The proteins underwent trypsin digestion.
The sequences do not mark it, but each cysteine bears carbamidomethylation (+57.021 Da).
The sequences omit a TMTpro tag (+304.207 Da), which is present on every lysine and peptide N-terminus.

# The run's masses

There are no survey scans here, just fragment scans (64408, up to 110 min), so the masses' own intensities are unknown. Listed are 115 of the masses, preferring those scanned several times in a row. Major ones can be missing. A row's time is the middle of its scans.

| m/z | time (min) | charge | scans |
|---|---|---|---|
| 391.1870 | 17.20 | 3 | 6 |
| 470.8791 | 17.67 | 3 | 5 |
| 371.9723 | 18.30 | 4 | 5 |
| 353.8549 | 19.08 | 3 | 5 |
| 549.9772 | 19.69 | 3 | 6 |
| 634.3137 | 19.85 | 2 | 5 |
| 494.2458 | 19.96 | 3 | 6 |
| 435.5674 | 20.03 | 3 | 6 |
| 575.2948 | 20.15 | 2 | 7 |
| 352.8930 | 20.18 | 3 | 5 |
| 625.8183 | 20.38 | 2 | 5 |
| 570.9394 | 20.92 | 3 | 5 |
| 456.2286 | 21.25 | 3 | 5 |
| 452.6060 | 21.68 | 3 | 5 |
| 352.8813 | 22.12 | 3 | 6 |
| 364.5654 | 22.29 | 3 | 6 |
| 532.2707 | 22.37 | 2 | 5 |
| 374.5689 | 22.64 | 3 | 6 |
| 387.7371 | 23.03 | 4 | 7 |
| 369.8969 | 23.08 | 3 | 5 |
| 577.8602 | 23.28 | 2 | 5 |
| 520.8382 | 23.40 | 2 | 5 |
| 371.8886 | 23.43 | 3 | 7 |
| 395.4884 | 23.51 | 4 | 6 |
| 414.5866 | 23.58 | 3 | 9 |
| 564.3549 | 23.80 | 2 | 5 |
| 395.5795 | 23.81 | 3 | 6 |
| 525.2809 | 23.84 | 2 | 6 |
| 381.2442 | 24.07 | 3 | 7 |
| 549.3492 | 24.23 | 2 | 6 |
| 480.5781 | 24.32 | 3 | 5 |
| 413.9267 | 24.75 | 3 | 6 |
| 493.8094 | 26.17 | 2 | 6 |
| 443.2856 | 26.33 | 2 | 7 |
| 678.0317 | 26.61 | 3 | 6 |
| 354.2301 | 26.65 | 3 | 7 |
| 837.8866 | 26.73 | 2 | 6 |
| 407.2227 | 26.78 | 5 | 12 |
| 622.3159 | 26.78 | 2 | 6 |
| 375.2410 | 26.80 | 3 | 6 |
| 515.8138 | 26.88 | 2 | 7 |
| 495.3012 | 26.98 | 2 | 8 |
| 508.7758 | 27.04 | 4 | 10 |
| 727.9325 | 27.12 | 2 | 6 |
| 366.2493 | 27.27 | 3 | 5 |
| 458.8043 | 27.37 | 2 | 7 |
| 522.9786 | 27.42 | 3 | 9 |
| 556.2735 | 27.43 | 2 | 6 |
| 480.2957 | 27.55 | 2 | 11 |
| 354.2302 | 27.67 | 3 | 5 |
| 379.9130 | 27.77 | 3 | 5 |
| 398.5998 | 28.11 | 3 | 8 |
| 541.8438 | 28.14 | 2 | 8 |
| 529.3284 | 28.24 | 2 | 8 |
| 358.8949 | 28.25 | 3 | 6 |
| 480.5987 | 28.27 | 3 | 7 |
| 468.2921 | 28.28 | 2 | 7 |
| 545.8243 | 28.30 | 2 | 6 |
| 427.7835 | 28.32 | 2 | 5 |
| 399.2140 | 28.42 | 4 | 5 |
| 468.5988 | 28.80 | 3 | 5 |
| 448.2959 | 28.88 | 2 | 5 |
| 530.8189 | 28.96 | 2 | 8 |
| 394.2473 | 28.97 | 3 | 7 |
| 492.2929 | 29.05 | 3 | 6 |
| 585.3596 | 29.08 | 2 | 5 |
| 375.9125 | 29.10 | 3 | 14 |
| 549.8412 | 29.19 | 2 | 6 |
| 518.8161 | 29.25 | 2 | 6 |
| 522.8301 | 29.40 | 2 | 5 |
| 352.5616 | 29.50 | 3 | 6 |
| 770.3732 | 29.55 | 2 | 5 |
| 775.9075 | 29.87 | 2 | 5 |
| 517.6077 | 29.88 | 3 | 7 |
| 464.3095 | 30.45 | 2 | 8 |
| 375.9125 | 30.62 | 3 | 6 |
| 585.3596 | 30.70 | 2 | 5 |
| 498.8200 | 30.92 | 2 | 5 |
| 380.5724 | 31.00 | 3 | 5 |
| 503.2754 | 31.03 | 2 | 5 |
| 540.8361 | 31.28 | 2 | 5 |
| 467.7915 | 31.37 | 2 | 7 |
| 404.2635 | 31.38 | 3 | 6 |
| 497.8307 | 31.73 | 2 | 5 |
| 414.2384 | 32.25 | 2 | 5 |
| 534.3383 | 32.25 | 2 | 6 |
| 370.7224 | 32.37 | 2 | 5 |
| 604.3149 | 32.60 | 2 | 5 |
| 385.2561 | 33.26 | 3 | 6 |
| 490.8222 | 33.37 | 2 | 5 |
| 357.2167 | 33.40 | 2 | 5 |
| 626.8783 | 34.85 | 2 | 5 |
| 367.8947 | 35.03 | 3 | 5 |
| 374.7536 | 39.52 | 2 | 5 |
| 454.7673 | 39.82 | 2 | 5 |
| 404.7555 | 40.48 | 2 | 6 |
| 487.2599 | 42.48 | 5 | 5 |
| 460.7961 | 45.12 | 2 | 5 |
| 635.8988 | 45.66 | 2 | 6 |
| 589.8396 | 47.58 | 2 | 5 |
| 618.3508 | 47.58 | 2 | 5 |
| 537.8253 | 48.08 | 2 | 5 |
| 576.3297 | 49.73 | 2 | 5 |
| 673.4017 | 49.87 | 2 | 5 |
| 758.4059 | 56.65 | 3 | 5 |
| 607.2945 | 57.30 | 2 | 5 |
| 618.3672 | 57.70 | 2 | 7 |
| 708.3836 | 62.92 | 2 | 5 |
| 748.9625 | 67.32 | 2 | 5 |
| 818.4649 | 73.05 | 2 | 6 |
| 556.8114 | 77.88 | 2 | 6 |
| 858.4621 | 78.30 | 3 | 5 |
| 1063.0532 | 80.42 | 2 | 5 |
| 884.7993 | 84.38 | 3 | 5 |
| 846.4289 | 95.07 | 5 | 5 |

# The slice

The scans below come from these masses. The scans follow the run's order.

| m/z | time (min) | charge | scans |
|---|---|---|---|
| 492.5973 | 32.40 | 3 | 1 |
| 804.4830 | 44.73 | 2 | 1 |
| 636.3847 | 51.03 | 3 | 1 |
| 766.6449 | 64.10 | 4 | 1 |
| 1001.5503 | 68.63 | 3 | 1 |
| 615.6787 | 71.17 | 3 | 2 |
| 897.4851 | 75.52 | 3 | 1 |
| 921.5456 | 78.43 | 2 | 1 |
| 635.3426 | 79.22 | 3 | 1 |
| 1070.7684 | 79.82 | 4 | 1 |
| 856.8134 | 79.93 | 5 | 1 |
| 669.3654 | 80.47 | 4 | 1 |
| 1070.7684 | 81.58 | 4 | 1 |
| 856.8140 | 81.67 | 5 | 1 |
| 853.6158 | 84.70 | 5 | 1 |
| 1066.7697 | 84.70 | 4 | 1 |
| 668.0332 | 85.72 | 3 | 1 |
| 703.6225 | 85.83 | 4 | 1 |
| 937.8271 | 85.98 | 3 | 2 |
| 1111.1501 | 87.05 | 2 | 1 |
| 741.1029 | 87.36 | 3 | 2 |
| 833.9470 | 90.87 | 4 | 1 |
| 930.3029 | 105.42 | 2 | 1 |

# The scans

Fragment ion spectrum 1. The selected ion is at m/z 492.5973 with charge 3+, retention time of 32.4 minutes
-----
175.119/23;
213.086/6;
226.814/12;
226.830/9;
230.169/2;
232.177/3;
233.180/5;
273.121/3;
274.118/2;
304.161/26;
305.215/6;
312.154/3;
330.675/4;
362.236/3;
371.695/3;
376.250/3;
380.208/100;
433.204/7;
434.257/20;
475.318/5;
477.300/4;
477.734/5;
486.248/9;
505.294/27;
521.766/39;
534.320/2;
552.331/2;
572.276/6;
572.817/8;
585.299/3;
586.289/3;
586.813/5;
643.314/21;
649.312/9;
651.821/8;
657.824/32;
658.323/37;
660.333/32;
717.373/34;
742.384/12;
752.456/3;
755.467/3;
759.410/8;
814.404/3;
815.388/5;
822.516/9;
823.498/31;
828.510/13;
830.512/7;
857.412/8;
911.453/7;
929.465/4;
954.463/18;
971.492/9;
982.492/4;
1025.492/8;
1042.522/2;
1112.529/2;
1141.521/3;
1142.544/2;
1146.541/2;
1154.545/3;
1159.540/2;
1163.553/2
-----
Peak labels: y1 at 175.119, int PD at 213.086, y2 at 304.161, cleaved tag at 305.215, int PDV at 312.154, y5++ at 330.675, y6-NH3++ at 371.695, y6++ at 380.208, y3 at 433.204, b1 at 434.257, a2 at 477.300, y8-NH3++ at 477.734, y8++ at 486.248, b2 at 505.294, y9++ at 521.766, y4-NH3 at 572.276, b8++ at 586.813, y5-NH3 at 643.314, b4 at 717.373, y6-NH3 at 742.384, y6 at 759.410, y7-NH3 at 857.412, y8-NH3 at 954.463, y8 at 971.492, y9-NH3 at 1025.492, y9 at 1042.522
Sequence: EAPDVAREER
Reliability: secure
Alternative assignments: none

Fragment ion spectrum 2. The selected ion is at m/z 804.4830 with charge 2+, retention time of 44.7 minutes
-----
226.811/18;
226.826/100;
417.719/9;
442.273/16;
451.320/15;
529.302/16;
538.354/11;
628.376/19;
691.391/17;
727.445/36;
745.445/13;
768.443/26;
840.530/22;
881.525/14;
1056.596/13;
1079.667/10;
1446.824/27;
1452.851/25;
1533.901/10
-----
Peak labels: b1 at 442.273, y1 at 451.320, b2 at 529.302, b3 at 628.376, b4 at 727.445, y4 at 768.443, b5 at 840.530, y5 at 881.525, b7 at 1056.596, y7 at 1079.667
Sequence: HSVVISETK
Reliability: secure
Alternative assignments: none

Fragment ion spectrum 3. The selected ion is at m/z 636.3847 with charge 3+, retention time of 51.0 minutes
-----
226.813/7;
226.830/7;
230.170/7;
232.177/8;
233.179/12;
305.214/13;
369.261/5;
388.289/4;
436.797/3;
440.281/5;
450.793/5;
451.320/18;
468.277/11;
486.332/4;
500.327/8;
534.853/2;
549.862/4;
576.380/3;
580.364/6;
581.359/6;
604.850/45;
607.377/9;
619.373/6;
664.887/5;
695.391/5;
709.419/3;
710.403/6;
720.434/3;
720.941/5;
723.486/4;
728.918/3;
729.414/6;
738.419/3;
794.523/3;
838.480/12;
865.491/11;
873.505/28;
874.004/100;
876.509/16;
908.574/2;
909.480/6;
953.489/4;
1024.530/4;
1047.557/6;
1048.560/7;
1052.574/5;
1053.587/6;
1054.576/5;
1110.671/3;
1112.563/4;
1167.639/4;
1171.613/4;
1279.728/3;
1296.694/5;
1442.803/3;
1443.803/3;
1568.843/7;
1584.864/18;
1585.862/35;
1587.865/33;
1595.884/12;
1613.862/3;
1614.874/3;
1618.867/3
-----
Peak labels: cleaved tag at 305.214, a1 at 440.281, y1 at 451.320, b1 at 468.277, y4++ at 534.853, b2 at 581.359, b3 at 710.403, y7++ at 720.434, b7++ at 728.918, b5 at 953.489, b6 at 1024.530
Sequence: YLEENAKK
Reliability: probable
Alternative assignments: none

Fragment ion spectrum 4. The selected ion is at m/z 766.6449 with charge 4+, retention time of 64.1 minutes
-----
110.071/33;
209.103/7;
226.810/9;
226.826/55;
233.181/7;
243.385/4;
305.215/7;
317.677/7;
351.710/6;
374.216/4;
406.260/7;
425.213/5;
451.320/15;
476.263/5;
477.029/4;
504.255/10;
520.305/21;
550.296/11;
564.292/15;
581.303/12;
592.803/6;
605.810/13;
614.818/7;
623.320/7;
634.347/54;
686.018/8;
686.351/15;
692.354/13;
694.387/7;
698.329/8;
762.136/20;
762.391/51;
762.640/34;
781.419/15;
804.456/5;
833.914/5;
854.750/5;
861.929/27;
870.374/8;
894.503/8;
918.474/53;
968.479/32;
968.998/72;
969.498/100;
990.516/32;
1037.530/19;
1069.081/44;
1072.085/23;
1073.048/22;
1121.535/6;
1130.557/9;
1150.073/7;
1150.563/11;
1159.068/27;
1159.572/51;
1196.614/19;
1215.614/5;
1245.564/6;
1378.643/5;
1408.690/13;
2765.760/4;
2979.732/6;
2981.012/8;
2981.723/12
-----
Peak labels: imm(H) at 110.071, int AH at 209.103, cleaved tag at 305.215, b1 at 406.260, y3 at 425.213, b2 at 520.305, b8++ at 564.292, y5 at 581.303, b9-H2O++ at 605.810, b9++ at 614.818, b15+++ at 623.320, b3 at 634.347, y6 at 694.387, parent-H2O++++ at 762.136, parent-NH3++++ at 762.391, parent-NH3++++ isotope at 762.640, y7 at 781.419, b5 at 804.456, y16++ at 861.929, y8 at 894.503, y17++ at 918.474, y18++ at 968.998, y18++ isotope at 969.498, b7 at 990.516, y19++ at 1037.530, y20++ at 1073.048, y21++ at 1130.557, y22-H2O++ at 1150.073, y22-NH3++ at 1150.563, y22++ at 1159.068, y22++ isotope at 1159.572, y11 at 1196.614, y23++ at 1215.614, y13 at 1408.690
Sequence: TNNIGDAHTIGTRPDNGMLSLGVSYR
Reliability: secure
Alternative assignments: none

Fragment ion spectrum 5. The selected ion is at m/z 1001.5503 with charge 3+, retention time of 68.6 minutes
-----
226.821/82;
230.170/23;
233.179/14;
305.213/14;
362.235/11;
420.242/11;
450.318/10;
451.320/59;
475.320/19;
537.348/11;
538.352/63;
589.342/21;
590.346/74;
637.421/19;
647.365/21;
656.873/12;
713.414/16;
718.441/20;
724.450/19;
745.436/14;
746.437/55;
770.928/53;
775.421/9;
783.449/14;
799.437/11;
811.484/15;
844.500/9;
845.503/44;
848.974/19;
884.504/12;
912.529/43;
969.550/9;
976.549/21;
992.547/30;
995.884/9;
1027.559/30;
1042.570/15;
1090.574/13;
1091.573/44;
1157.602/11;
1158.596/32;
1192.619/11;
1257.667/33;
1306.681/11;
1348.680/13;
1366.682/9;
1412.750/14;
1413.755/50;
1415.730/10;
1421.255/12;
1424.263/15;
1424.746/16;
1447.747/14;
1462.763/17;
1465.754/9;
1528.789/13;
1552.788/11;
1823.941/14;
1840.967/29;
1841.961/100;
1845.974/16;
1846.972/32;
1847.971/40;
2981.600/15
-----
Peak labels: cleaved tag at 305.213, b1 at 420.242, y1 at 451.320, y2 at 538.352, b6++ at 656.873, b7++ at 713.414, b8++ at 770.928, y5 at 783.449, b9++ at 799.437, b10++ at 848.974, y6 at 884.504, y8 at 1042.570, y10 at 1306.681, y12 at 1462.763
Sequence: DLDKMTLN[+0.9840]GVTYSATGSTSK
Reliability: probable
Alternative assignments: none

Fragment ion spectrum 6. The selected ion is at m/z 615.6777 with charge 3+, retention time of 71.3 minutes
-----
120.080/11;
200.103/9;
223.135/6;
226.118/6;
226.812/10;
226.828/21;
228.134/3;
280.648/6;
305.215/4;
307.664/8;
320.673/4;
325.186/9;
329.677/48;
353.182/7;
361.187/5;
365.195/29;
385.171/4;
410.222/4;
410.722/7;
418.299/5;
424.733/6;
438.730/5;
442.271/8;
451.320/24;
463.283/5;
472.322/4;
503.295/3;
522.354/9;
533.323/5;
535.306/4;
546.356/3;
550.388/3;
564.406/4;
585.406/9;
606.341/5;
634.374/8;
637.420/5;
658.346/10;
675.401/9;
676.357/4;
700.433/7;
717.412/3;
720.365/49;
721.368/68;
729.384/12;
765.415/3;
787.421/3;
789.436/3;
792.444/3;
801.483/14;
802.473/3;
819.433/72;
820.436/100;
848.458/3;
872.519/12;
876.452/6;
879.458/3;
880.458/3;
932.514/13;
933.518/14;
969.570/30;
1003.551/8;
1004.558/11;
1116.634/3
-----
Peak labels: imm(F) at 120.080, cleaved tag at 305.215, b3-H2O++ at 320.673, b3++ at 329.677, b4++ at 365.195, int PATD at 385.171, b5++ at 438.730, b1 at 442.271, y4 at 472.322, y5 at 585.406, b3 at 658.346, y6 at 700.433, b4 at 729.384, y7 at 801.483, a5 at 848.458, y8 at 872.519, b5 at 876.452, y9 at 969.570, y10 at 1116.634
Sequence: HTDAFPATDLIIAR
Reliability: secure
Alternative assignments: none

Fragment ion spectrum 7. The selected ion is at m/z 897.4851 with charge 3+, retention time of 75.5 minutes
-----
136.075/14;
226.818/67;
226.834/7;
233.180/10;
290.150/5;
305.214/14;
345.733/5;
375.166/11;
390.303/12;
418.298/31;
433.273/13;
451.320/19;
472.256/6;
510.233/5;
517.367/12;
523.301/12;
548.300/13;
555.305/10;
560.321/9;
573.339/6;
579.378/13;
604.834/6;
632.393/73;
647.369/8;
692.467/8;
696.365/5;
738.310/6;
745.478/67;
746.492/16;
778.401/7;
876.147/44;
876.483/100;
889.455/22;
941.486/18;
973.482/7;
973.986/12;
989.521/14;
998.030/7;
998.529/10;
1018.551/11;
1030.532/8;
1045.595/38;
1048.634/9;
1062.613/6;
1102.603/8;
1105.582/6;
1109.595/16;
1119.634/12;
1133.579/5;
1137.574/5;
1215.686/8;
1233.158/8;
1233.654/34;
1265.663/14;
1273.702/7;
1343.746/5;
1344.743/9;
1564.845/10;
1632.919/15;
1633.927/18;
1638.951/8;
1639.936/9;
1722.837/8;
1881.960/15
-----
Peak labels: imm(Y) at 136.075, cleaved tag at 305.214, int PGYG at 375.166, a1 at 390.303, b1 at 418.298, b2 at 517.367, y6-CH4SO++ at 523.301, y6++ at 555.305, y7++ at 604.834, b3 at 632.393, y9-NH3++ at 696.365, b4 at 745.478, parent-CH4SO+++ at 876.147, parent-CH4SO+++ isotope at 876.483, y14-CH4SO++ at 941.486, y14++ at 973.482, y14++ isotope at 973.986, y6-CH4SO at 1045.595, b7 at 1062.613, y6 at 1109.595, b8 at 1119.634, y8-CH4SO at 1273.702, y9-CH4SO at 1344.743, y14-CH4SO at 1881.960
Sequence: LVDLPGYGYAEVPEEM[+15.9949]KR
Reliability: probable
Alternative assignments: none
Looks chimeric with: QDVVQDLIQK [z=2] - y1 at 451.320, b2 at 548.300, y2 at 579.378, b3 at 647.369, y3 at 692.467, b6 at 989.521, y6 at 1048.634, b7 at 1102.603, b8 at 1215.686, b9 at 1343.746

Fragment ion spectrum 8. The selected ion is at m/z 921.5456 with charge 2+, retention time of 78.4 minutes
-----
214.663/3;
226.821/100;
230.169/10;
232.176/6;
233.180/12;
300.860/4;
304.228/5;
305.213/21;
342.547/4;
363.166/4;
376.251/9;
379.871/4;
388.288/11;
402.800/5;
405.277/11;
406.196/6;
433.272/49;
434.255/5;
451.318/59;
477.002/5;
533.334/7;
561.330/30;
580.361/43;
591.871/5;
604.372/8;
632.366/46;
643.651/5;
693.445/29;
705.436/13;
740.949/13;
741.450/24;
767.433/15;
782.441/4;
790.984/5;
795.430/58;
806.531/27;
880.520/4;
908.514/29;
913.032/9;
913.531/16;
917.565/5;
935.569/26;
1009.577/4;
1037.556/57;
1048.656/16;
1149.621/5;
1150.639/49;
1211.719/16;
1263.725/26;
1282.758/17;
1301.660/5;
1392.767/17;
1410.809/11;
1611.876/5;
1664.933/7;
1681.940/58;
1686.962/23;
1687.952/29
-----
Peak labels: no assignments
Sequence: unassigned

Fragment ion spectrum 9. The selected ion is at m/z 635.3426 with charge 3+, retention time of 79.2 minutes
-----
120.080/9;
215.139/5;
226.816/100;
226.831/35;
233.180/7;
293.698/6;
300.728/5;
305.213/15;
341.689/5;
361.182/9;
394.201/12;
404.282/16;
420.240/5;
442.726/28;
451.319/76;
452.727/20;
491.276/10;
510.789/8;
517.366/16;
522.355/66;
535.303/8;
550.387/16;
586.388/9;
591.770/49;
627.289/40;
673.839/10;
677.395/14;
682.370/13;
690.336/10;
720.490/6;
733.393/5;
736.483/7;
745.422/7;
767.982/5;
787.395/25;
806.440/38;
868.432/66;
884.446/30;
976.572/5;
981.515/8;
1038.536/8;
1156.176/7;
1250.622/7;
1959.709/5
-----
Peak labels: cleaved tag at 305.213, y3 at 361.182, y7++ at 394.201, b1 at 404.282, y8++ at 442.726, b2 at 517.366, b3 at 677.395, y6 at 690.336, y7 at 787.395, b4 at 806.440, y8 at 884.446
Sequence: VLCELTPPLTDEGR
Reliability: secure
Alternative assignments: none

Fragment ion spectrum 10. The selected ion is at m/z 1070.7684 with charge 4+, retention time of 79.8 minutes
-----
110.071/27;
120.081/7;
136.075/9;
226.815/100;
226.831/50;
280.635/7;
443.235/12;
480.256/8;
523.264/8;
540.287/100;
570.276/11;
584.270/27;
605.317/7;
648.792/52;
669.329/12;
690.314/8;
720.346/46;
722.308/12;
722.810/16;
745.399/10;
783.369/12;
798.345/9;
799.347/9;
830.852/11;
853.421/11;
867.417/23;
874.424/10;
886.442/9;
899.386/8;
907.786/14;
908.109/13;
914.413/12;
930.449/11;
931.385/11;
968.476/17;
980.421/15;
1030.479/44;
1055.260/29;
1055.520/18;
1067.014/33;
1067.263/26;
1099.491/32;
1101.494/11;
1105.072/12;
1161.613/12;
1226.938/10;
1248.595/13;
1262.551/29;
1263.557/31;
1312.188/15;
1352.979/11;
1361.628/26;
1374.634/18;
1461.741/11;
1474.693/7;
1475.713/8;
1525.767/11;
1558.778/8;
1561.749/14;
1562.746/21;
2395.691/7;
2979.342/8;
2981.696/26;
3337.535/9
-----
Peak labels: imm(H) at 110.071, imm(F) at 120.081, imm(Y) at 136.075, y4 at 443.235, y5-NH3 at 523.264, y5 at 540.287, b7++ at 584.270, b3 at 605.317, b8++ at 648.792, y6 at 669.329, b4 at 720.346, b9++ at 722.308, b9++ isotope at 722.810, y7 at 783.369, b5 at 867.417, y8 at 914.413, b14++ at 980.421, b6 at 1030.479, y10 at 1099.491, y11 at 1262.551, y11 isotope at 1263.557, y12 at 1361.628, y13 at 1474.693, y14 at 1561.749, y14 isotope at 1562.746
Sequence: EGNDFYHEM[+15.9949]TDSNVIDKVSLVYGQMNEPPGNR
Reliability: secure
Alternative assignments: none

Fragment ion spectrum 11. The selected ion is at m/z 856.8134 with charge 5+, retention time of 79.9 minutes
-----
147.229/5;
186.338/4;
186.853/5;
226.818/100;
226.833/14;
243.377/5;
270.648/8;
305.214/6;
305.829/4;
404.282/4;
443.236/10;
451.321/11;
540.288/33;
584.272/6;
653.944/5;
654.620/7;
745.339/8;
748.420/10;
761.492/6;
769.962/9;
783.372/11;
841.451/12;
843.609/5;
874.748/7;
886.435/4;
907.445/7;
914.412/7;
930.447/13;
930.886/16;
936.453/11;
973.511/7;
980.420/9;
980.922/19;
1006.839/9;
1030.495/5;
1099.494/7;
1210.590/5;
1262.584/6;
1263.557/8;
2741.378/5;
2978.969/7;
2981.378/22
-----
Same neutral mass as scan 10, at another charge and at about the same time. Recurring here: that scan's b7++, b14++, y4, y5, y7, y8 and y10.
Peak labels: y5++ at 270.648, cleaved tag at 305.214, y4 at 443.236, y5 at 540.288, b7++ at 584.272, y7 at 783.372, y8 at 914.412, b13++ at 930.886, b14++ at 980.420, b14++ isotope at 980.922, b21+++ at 1006.839, y10 at 1099.494
Sequence: EGNDFYHEM[+15.9949]TDSNVIDKVSLVYGQMNEPPGNR
Reliability: probable
Alternative assignments: none

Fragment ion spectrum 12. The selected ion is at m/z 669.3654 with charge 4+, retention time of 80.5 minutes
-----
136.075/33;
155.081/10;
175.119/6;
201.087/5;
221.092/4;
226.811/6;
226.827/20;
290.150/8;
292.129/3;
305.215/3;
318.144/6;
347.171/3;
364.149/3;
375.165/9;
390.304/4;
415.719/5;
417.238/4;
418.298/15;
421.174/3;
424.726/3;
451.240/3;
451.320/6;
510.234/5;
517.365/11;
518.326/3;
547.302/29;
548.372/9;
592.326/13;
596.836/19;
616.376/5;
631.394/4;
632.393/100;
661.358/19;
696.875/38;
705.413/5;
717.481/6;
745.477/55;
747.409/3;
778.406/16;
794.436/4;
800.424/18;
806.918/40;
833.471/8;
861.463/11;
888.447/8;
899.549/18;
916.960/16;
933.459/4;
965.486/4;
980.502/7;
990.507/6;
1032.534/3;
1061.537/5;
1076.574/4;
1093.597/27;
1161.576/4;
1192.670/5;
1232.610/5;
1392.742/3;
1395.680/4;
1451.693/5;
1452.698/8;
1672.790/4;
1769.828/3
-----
Against scan 7, the neutral mass is about 16.00 Da lighter. Recurring here: that scan's b1, b2, b3 and b4. Shifted by that mass, divided by the ion's charge: scan 7's y6 to 1093.597, y6++ to 547.302, y7++ to 596.836, y14++ to 965.486.
Peak labels: imm(Y) at 136.075, int PG at 155.081, y1 at 175.119, int AE at 201.087, int GY at 221.092, int GYA at 292.129, cleaved tag at 305.215, int PGY at 318.144, int YAE at 364.149, int PGYG at 375.165, a1 at 390.304, b1 at 418.298, int GYAE at 421.174, b2 at 517.365, y6++ at 547.302, y7++ at 596.836, b3 at 632.393, y8++ at 661.358, y9++ at 696.875, a4 at 717.481, b4 at 745.477, y10++ at 778.406, y11++ at 806.918, y12++ at 888.447, b6 at 899.549, y13++ at 916.960, y14++ at 965.486, y6-NH3 at 1076.574, y6 at 1093.597, y7 at 1192.670, y9 at 1392.742
Sequence: LVDLPGYGYAEVPEEMKR
Reliability: secure
Alternative assignments: none
Looks chimeric with: ATDIQLAENMGITGLR [z=3] - b3 at 592.326, y6 at 616.376, b4 at 705.413, b5 at 833.471, y8 at 861.463, y9 at 990.507, y10 at 1061.537

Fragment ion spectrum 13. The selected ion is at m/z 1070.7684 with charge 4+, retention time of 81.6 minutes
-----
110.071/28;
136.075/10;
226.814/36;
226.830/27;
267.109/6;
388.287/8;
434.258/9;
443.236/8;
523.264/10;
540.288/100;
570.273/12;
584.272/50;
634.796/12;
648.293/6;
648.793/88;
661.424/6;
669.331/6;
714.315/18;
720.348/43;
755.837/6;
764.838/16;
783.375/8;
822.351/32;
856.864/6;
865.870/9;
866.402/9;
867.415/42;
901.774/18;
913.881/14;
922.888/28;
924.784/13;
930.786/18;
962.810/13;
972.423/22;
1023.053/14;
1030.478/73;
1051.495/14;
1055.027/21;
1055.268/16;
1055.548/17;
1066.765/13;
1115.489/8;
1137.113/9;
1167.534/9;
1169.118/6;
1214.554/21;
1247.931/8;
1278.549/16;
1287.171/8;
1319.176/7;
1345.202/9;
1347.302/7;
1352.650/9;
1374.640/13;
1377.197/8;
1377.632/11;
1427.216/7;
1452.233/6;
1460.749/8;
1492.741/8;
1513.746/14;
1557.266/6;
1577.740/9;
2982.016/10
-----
Same precursor as scan 10, but 2 min later. A modification may sit on another residue here, which would move the fragments between the two sites. Shared peaks include that scan's b5, b6, b7++, b8++, y4, y5, y6 and y7.
Peak labels: imm(H) at 110.071, imm(Y) at 136.075, int HE at 267.109, b1 at 434.258, y4 at 443.236, y5-NH3 at 523.264, y5 at 540.288, b7++ at 584.272, b8++ at 648.793, int IDK at 661.424, y6 at 669.331, b9++ at 714.315, b4 at 720.348, b10-H2O++ at 755.837, b10++ at 764.838, y7 at 783.375, b11++ at 822.351, b12-H2O++ at 856.864, b12++ at 865.870, b5 at 867.415, b18+++ at 901.774, b13-H2O++ at 913.881, b13++ at 922.888, b19+++ at 930.786, b14++ at 972.423, b6 at 1030.478, y10-CH4SO at 1051.495, y10 at 1115.489, y18-CH4SO++ at 1137.113, b7 at 1167.534, y18++ at 1169.118, y11-CH4SO at 1214.554, y11 at 1278.549, y21++ at 1319.176, y12 at 1377.632, y23++ at 1427.216, b20++ at 1452.233, y24-CH4SO++ at 1460.749, y24++ at 1492.741, y14-CH4SO at 1513.746, y25++ at 1557.266, y14 at 1577.740
Sequence: EGNDFYHEMTDSNVIDKVSLVYGQM[+15.9949]NEPPGNR
Reliability: secure
Alternative assignments: none

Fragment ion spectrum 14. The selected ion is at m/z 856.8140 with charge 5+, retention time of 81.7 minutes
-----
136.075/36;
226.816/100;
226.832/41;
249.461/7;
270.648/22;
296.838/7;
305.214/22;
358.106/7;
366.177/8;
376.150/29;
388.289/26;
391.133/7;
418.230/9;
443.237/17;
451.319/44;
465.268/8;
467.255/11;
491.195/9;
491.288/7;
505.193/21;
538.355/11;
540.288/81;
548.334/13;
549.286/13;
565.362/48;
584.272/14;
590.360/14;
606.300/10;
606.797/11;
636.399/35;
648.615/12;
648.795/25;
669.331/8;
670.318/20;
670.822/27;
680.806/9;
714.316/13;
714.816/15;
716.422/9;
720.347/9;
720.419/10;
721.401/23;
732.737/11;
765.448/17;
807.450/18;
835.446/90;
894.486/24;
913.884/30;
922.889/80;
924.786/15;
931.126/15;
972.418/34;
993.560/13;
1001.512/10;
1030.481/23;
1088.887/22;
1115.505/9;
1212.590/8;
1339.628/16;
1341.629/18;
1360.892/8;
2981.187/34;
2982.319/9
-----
Same precursor as scan 11, but 2 min later. A modification may sit on another residue here, which would move the fragments between the two sites. Shared peaks include scan 11's b7++, y4, y5 and y5++.
Peak labels: imm(Y) at 136.075, y5++ at 270.648, cleaved tag at 305.214, int PPGN at 366.177, y4 at 443.237, y5 at 540.288, b7++ at 584.272, b8++ at 648.795, y6 at 669.331, y12-NH3++ at 680.806, b9++ at 714.316, b9++ isotope at 714.816, b4 at 720.347, b13-H2O++ at 913.884, b13++ at 922.889, b14++ at 972.418, b21+++ at 1001.512, b6 at 1030.481
Sequence: EGNDFYHEMTDSNVIDKVSLVYGQM[+15.9949]NEPPGNR
Reliability: probable
Alternative assignments: none
Looks chimeric with: WVMNPYDEYAVEEANK [z=3] - y1 at 451.319, y2 at 565.362, b2 at 590.360, y3 at 636.399, b3 at 721.401, y4 at 765.448, b4 at 835.446, y5 at 894.486, y6 at 993.560, b8 at 1339.628

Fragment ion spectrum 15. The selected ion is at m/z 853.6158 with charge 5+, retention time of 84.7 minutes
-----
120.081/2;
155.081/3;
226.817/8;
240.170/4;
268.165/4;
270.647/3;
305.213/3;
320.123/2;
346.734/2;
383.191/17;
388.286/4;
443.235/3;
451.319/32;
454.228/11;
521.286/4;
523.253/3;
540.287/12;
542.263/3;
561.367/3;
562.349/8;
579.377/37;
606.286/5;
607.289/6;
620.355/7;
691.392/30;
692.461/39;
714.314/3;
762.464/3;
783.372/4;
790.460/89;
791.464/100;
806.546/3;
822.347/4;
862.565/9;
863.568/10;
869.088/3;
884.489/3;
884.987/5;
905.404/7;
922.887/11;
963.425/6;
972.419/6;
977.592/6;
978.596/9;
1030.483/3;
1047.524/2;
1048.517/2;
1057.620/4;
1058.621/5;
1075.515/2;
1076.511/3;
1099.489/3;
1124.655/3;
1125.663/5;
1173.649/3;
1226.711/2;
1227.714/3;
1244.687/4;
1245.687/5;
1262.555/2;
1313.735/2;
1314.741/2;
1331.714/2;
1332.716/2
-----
Relative to scan 11, the neutral mass is about 15.99 Da lighter. The peaks in common include scan 11's y4, y5, y5++, y7 and y10. Shifted by that mass, divided by the ion's charge: scan 11's b13++ to 922.887, b14++ to 972.419.
Peak labels: imm(F) at 120.081, y5++ at 270.647, cleaved tag at 305.213, y4 at 443.235, y5 at 540.287, b9++ at 714.314, y7 at 783.372, b11++ at 822.347, b13++ at 922.887, b14++ at 972.419, b6 at 1030.483, y10 at 1099.489, y11 at 1262.555
Sequence: EGNDFYHEMTDSNVIDKVSLVYGQMNEPPGNR
Reliability: probable
Alternative assignments: none
Looks chimeric with: SEVAVPGIDASTFDGIIQK [z=3] - y1 at 451.319, b2 at 521.286, y2 at 579.377, b3 at 620.355, b4 at 691.392, y3 at 692.461, b5 at 790.460, y5 at 862.565, y6 at 977.592, b8 at 1057.620, y7 at 1124.655

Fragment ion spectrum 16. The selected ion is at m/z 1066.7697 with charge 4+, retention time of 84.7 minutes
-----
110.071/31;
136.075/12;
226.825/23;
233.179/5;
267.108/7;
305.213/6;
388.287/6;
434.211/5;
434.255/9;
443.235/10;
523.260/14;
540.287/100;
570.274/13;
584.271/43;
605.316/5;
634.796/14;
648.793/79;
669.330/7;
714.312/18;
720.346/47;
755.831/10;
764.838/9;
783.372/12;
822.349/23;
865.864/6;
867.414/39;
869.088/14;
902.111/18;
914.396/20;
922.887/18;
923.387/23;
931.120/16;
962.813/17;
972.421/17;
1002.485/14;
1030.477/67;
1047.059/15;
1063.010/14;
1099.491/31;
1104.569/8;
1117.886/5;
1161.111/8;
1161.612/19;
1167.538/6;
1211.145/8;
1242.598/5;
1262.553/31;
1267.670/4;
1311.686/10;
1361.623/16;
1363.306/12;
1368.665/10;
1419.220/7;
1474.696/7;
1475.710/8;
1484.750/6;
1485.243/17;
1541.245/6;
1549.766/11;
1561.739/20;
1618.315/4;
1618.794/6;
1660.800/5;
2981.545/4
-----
The same neutral mass as scan 15, in a different charge state and at about the same time. The peaks in common include scan 15's b11++, b13++, b14++, y4, y5, y7, y10 and y11.
Peak labels: imm(H) at 110.071, imm(Y) at 136.075, int HE at 267.108, cleaved tag at 305.213, b1 at 434.255, y4 at 443.235, y5-NH3 at 523.260, y5 at 540.287, b7++ at 584.271, b3 at 605.316, b8++ at 648.793, y6 at 669.330, b9++ at 714.312, b4 at 720.346, b10-H2O++ at 755.831, b10++ at 764.838, y7 at 783.372, b11++ at 822.349, b12++ at 865.864, b5 at 867.414, b13++ at 922.887, b13++ isotope at 923.387, b14++ at 972.421, a6 at 1002.485, b6 at 1030.477, y16++ at 1047.059, y10 at 1099.491, y17++ at 1104.569, y18++ at 1161.111, y18++ isotope at 1161.612, b7 at 1167.538, y11 at 1262.553, y20++ at 1267.670, y12 at 1361.623, y23++ at 1419.220, y13 at 1474.696, y13 isotope at 1475.710, y24++ at 1484.750, y24++ isotope at 1485.243, y14 at 1561.739, y15 at 1660.800
Sequence: EGNDFYHEMTDSNVIDKVSLVYGQMNEPPGNR
Reliability: secure
Alternative assignments: none

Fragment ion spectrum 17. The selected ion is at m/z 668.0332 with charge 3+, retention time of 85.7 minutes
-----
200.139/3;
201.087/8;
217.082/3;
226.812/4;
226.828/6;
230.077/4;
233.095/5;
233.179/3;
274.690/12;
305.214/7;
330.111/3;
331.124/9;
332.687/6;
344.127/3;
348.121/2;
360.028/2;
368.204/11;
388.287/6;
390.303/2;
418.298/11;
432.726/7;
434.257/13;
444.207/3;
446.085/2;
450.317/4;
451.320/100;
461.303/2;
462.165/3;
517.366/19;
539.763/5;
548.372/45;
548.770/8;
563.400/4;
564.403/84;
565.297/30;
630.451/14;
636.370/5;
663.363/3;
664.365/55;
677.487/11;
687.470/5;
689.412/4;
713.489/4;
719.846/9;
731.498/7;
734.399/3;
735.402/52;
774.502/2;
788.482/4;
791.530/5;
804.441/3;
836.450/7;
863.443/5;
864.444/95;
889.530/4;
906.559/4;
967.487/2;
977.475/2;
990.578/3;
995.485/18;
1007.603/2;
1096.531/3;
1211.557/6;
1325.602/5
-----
Peak labels: int AE at 201.087, int TD at 217.082, int DN at 230.077, int MT at 233.095, cleaved tag at 305.214, int MTD-H2O at 330.111, int TDN at 331.124, int MTD at 348.121, b1 at 434.257, int TDNL at 444.207, y1 at 451.320, int MTDN at 462.165, y2 at 564.403, b2 at 565.297, a3 at 636.370, b3 at 664.365, y3 at 677.487, b4 at 735.402, y4-NH3 at 774.502, y4 at 791.530, a5 at 836.450, b5 at 864.444, y5-NH3 at 889.530, y5 at 906.559, a6 at 967.487, b6-H2O at 977.475, y6-NH3 at 990.578, b6 at 995.485, y6 at 1007.603, b7 at 1096.531, b8 at 1211.557, b9 at 1325.602
Sequence: EMVAEMTDNLLK
Reliability: secure
Alternative assignments: none

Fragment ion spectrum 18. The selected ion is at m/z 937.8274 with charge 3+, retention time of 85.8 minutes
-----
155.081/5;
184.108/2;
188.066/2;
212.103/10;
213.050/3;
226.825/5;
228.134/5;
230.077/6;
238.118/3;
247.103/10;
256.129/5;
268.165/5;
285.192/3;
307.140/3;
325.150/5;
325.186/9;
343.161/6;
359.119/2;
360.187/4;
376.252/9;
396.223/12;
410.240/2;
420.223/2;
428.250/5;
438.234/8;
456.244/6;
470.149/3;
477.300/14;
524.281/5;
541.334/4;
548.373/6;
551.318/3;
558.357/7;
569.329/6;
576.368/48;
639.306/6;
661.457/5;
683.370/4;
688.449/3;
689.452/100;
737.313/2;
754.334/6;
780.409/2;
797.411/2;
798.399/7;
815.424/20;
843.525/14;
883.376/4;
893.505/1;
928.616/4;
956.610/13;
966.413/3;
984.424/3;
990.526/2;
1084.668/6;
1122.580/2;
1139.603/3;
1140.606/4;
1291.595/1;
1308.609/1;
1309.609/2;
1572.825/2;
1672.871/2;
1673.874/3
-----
Peak labels: int PG at 155.081, int PN-CO at 184.108, int PN at 212.103, int NL at 228.134, y2-NH3 at 230.077, int PGT-H2O at 238.118, y2 at 247.103, int PGT at 256.129, int LPG at 268.165, int PNL at 325.186, y3-NH3 at 343.161, int QDD at 359.119, y3 at 360.187, b1 at 376.252, int PGLQ at 396.223, int SLLN at 428.250, y4-NH3 at 456.244, b2 at 477.300, int PGLQQ at 524.281, a3 at 548.373, b3-H2O at 558.357, int PGTSLL at 569.329, b3 at 576.368, int PGLQQD at 639.306, a4 at 661.457, b4 at 689.452, y8-H2O at 797.411, y8-NH3 at 798.399, y8 at 815.424, b6 at 843.525, a7 at 928.616, b7 at 956.610, b8 at 1084.668, y11-NH3 at 1122.580, y11 at 1139.603, y11 isotope at 1140.606, b13 at 1672.871, b13 isotope at 1673.874
Sequence: ATVLPGLQQDDETPNLPGTSLLNN
Reliability: probable
Alternative assignments: none

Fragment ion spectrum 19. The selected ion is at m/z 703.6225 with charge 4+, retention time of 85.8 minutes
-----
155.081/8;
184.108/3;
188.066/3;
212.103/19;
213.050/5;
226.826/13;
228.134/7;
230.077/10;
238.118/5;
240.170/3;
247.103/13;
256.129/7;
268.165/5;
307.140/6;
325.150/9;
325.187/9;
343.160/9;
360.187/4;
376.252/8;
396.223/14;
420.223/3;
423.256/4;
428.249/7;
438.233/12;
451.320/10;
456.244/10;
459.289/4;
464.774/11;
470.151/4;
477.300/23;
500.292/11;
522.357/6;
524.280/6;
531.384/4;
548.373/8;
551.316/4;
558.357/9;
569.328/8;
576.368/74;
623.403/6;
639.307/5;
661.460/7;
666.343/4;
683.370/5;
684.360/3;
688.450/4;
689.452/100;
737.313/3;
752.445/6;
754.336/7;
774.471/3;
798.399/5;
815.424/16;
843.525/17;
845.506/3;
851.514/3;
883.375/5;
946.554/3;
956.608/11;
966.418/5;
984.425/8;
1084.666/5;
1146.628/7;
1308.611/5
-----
Same neutral mass as scan 18, at another charge and at about the same time. Recurring here: that scan's b3, b4, b6, b7, b8, y2, y3 and y8.
Peak labels: int PG at 155.081, int PN-CO at 184.108, int PN at 212.103, int NL at 228.134, y2-NH3 at 230.077, int PGT-H2O at 238.118, y2 at 247.103, int PGT at 256.129, int LPG at 268.165, int PNL at 325.187, y3-NH3 at 343.160, y3 at 360.187, b1 at 376.252, int PGLQ at 396.223, int SLLN at 428.249, y4-NH3 at 456.244, b2-H2O at 459.289, b2 at 477.300, int PGLQQ at 524.280, a3 at 548.373, b3-H2O at 558.357, int PGTSLL at 569.328, b3 at 576.368, int PGLQQD at 639.307, a4 at 661.460, b4 at 689.452, y8-NH3 at 798.399, y8 at 815.424, b6 at 843.525, b7 at 956.608, b8 at 1084.666
Sequence: ATVLPGLQQDDETPNLPGTSLLNN
Reliability: probable
Alternative assignments: none
Looks chimeric with: LIDQATAEIVETAK [z=3] - y1 at 451.320, y2 at 522.357, b2 at 531.384, y3 at 623.403, y4 at 752.445, b4 at 774.471, b5 at 845.506, y5 at 851.514, b6 at 946.554, b8 at 1146.628

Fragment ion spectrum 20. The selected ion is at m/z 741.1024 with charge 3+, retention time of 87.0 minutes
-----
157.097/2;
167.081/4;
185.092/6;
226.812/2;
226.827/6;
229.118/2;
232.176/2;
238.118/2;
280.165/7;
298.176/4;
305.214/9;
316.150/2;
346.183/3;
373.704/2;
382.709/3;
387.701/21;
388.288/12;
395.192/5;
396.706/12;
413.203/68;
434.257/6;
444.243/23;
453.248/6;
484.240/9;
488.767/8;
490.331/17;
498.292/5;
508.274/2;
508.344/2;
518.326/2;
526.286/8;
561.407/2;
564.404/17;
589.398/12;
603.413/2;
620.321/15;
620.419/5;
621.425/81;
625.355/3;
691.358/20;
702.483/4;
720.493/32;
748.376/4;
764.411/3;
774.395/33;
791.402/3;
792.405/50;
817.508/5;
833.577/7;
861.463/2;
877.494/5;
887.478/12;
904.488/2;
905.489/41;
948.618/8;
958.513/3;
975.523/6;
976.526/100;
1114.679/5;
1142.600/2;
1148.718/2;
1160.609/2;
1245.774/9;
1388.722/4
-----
Peak labels: int VG at 157.097, int PS-H2O at 167.081, int PS at 185.092, int LD at 229.118, int PSL-H2O at 280.165, int PSL at 298.176, cleaved tag at 305.214, int SLD at 316.150, int PSLD at 413.203, b1 at 434.257, int GK at 490.331, int PSLDL at 526.286, y2 at 564.404, int VGK at 589.398, y3-H2O at 603.413, b3 at 620.321, y3 at 621.425, int PSLDLV at 625.355, b4 at 691.358, y4-H2O at 702.483, y4 at 720.493, a5 at 764.411, b5-H2O at 774.395, b5 at 792.405, y5 at 833.577, a6 at 877.494, b6-H2O at 887.478, b6 at 905.489, b7-H2O at 958.513, b7 at 976.526, b9-H2O at 1142.600, y8 at 1148.718, b9 at 1160.609, y9 at 1245.774, b11 at 1388.722
Sequence: EGEATLAPSLDLVGKI
Reliability: secure
Alternative assignments: none

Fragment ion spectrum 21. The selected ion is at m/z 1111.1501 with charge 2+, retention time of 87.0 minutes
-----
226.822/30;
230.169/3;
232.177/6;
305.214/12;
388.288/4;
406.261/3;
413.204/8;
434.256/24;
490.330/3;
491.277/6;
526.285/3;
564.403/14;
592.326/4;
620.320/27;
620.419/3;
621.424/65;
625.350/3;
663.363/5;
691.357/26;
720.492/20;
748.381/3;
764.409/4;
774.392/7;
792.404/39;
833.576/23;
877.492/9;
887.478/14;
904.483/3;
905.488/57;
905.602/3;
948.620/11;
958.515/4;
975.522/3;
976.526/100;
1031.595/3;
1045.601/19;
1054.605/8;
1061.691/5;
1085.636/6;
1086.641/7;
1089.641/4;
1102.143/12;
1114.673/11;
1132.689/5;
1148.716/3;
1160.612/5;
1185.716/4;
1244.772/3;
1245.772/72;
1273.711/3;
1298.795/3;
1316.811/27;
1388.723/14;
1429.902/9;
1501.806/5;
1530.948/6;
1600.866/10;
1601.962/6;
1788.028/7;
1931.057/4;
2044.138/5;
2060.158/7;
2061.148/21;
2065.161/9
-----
Same neutral mass as scan 20, at another charge and at about the same time. The peaks in common include that scan's b9, b11, y2, y3, y4, y5, y8 and y9.
Peak labels: cleaved tag at 305.214, a1 at 406.261, int PSLD at 413.204, b1 at 434.256, int GK at 490.330, b2 at 491.277, int PSLDL at 526.285, y2 at 564.403, a3 at 592.326, b3 at 620.320, y3 at 621.424, int PSLDLV at 625.350, a4 at 663.363, b4 at 691.357, y4 at 720.492, a5 at 764.409, b5-H2O at 774.392, b5 at 792.404, y5 at 833.576, a6 at 877.492, b6-H2O at 887.478, b6 at 905.488, b7-H2O at 958.515, b7 at 976.526, b15++ at 1045.601, y7 at 1061.691, parent-H2O++ at 1102.143, y8 at 1148.716, b9 at 1160.612, y9 at 1245.772, y10-H2O at 1298.795, y10 at 1316.811, b11 at 1388.723, y11 at 1429.902, b12 at 1501.806, y12 at 1530.948, b13 at 1600.866, y15 at 1788.028
Sequence: EGEATLAPSLDLVGKI
Reliability: secure
Alternative assignments: none

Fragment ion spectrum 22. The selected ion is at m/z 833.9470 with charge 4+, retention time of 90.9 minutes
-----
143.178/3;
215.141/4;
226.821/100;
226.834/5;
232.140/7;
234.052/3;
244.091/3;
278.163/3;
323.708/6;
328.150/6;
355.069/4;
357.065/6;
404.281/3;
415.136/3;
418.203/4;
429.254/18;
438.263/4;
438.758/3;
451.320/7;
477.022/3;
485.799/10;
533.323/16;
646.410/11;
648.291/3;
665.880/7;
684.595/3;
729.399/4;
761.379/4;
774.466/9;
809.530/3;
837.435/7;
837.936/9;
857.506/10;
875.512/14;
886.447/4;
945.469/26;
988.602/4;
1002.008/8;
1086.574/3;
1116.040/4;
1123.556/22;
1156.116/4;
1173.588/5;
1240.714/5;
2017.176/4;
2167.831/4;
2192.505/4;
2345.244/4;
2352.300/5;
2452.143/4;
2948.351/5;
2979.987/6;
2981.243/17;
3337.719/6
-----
Peak labels: y2 at 232.140, int ADG at 244.091, b1 at 404.281, y4 at 418.203, b2 at 533.323, b3 at 646.410, y6 at 648.291, y10++ at 729.399, y7 at 761.379, b4 at 774.466, y12++ at 837.435, y12++ isotope at 837.936, b5-H2O at 857.506, b5 at 875.512, y13-NH3++ at 886.447, y14++ at 945.469, b6 at 988.602, y15++ at 1002.008, y17++ at 1123.556
Sequence: VELQTLVNEITDSETYKITEADGR
Reliability: secure
Alternative assignments: none

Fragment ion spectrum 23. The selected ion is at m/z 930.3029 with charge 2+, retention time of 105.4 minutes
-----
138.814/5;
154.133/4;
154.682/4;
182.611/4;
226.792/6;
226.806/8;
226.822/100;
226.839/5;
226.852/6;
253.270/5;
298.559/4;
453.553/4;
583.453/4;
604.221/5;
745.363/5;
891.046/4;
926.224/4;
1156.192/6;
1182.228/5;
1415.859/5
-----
Peak labels: no assignments
Sequence: no peptide assigned

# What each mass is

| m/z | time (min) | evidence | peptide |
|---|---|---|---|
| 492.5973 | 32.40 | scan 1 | EAPDVAREER |
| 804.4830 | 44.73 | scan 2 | HSVVISETK |
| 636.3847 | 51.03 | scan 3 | YLEENAKK |
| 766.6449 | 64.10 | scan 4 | TNNIGDAHTIGTRPDNGMLSLGVSYR |
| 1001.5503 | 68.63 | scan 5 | DLDKMTLN[+0.9840]GVTYSATGSTSK |
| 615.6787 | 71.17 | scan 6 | HTDAFPATDLIIAR |
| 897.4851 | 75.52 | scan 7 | LVDLPGYGYAEVPEEM[+15.9949]KR |
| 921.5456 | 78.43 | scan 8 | unlabelled |
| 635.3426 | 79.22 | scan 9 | VLCELTPPLTDEGR |
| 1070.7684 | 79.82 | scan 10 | EGNDFYHEM[+15.9949]TDSNVIDKVSLVYGQMNEPPGNR |
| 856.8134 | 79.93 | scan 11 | EGNDFYHEM[+15.9949]TDSNVIDKVSLVYGQMNEPPGNR |
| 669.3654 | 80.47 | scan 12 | LVDLPGYGYAEVPEEMKR |
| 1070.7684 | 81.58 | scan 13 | EGNDFYHEMTDSNVIDKVSLVYGQM[+15.9949]NEPPGNR |
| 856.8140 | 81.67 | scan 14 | EGNDFYHEMTDSNVIDKVSLVYGQM[+15.9949]NEPPGNR |
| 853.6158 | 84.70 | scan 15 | EGNDFYHEMTDSNVIDKVSLVYGQMNEPPGNR |
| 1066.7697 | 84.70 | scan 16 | EGNDFYHEMTDSNVIDKVSLVYGQMNEPPGNR |
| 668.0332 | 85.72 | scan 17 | EMVAEMTDNLLK |
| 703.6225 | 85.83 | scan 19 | ATVLPGLQQDDETPNLPGTSLLNN |
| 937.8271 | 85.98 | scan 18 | ATVLPGLQQDDETPNLPGTSLLNN |
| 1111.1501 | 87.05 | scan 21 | EGEATLAPSLDLVGKI |
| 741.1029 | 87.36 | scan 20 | EGEATLAPSLDLVGKI |
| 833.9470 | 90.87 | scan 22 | VELQTLVNEITDSETYKITEADGR |
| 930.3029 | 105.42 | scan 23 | unlabelled |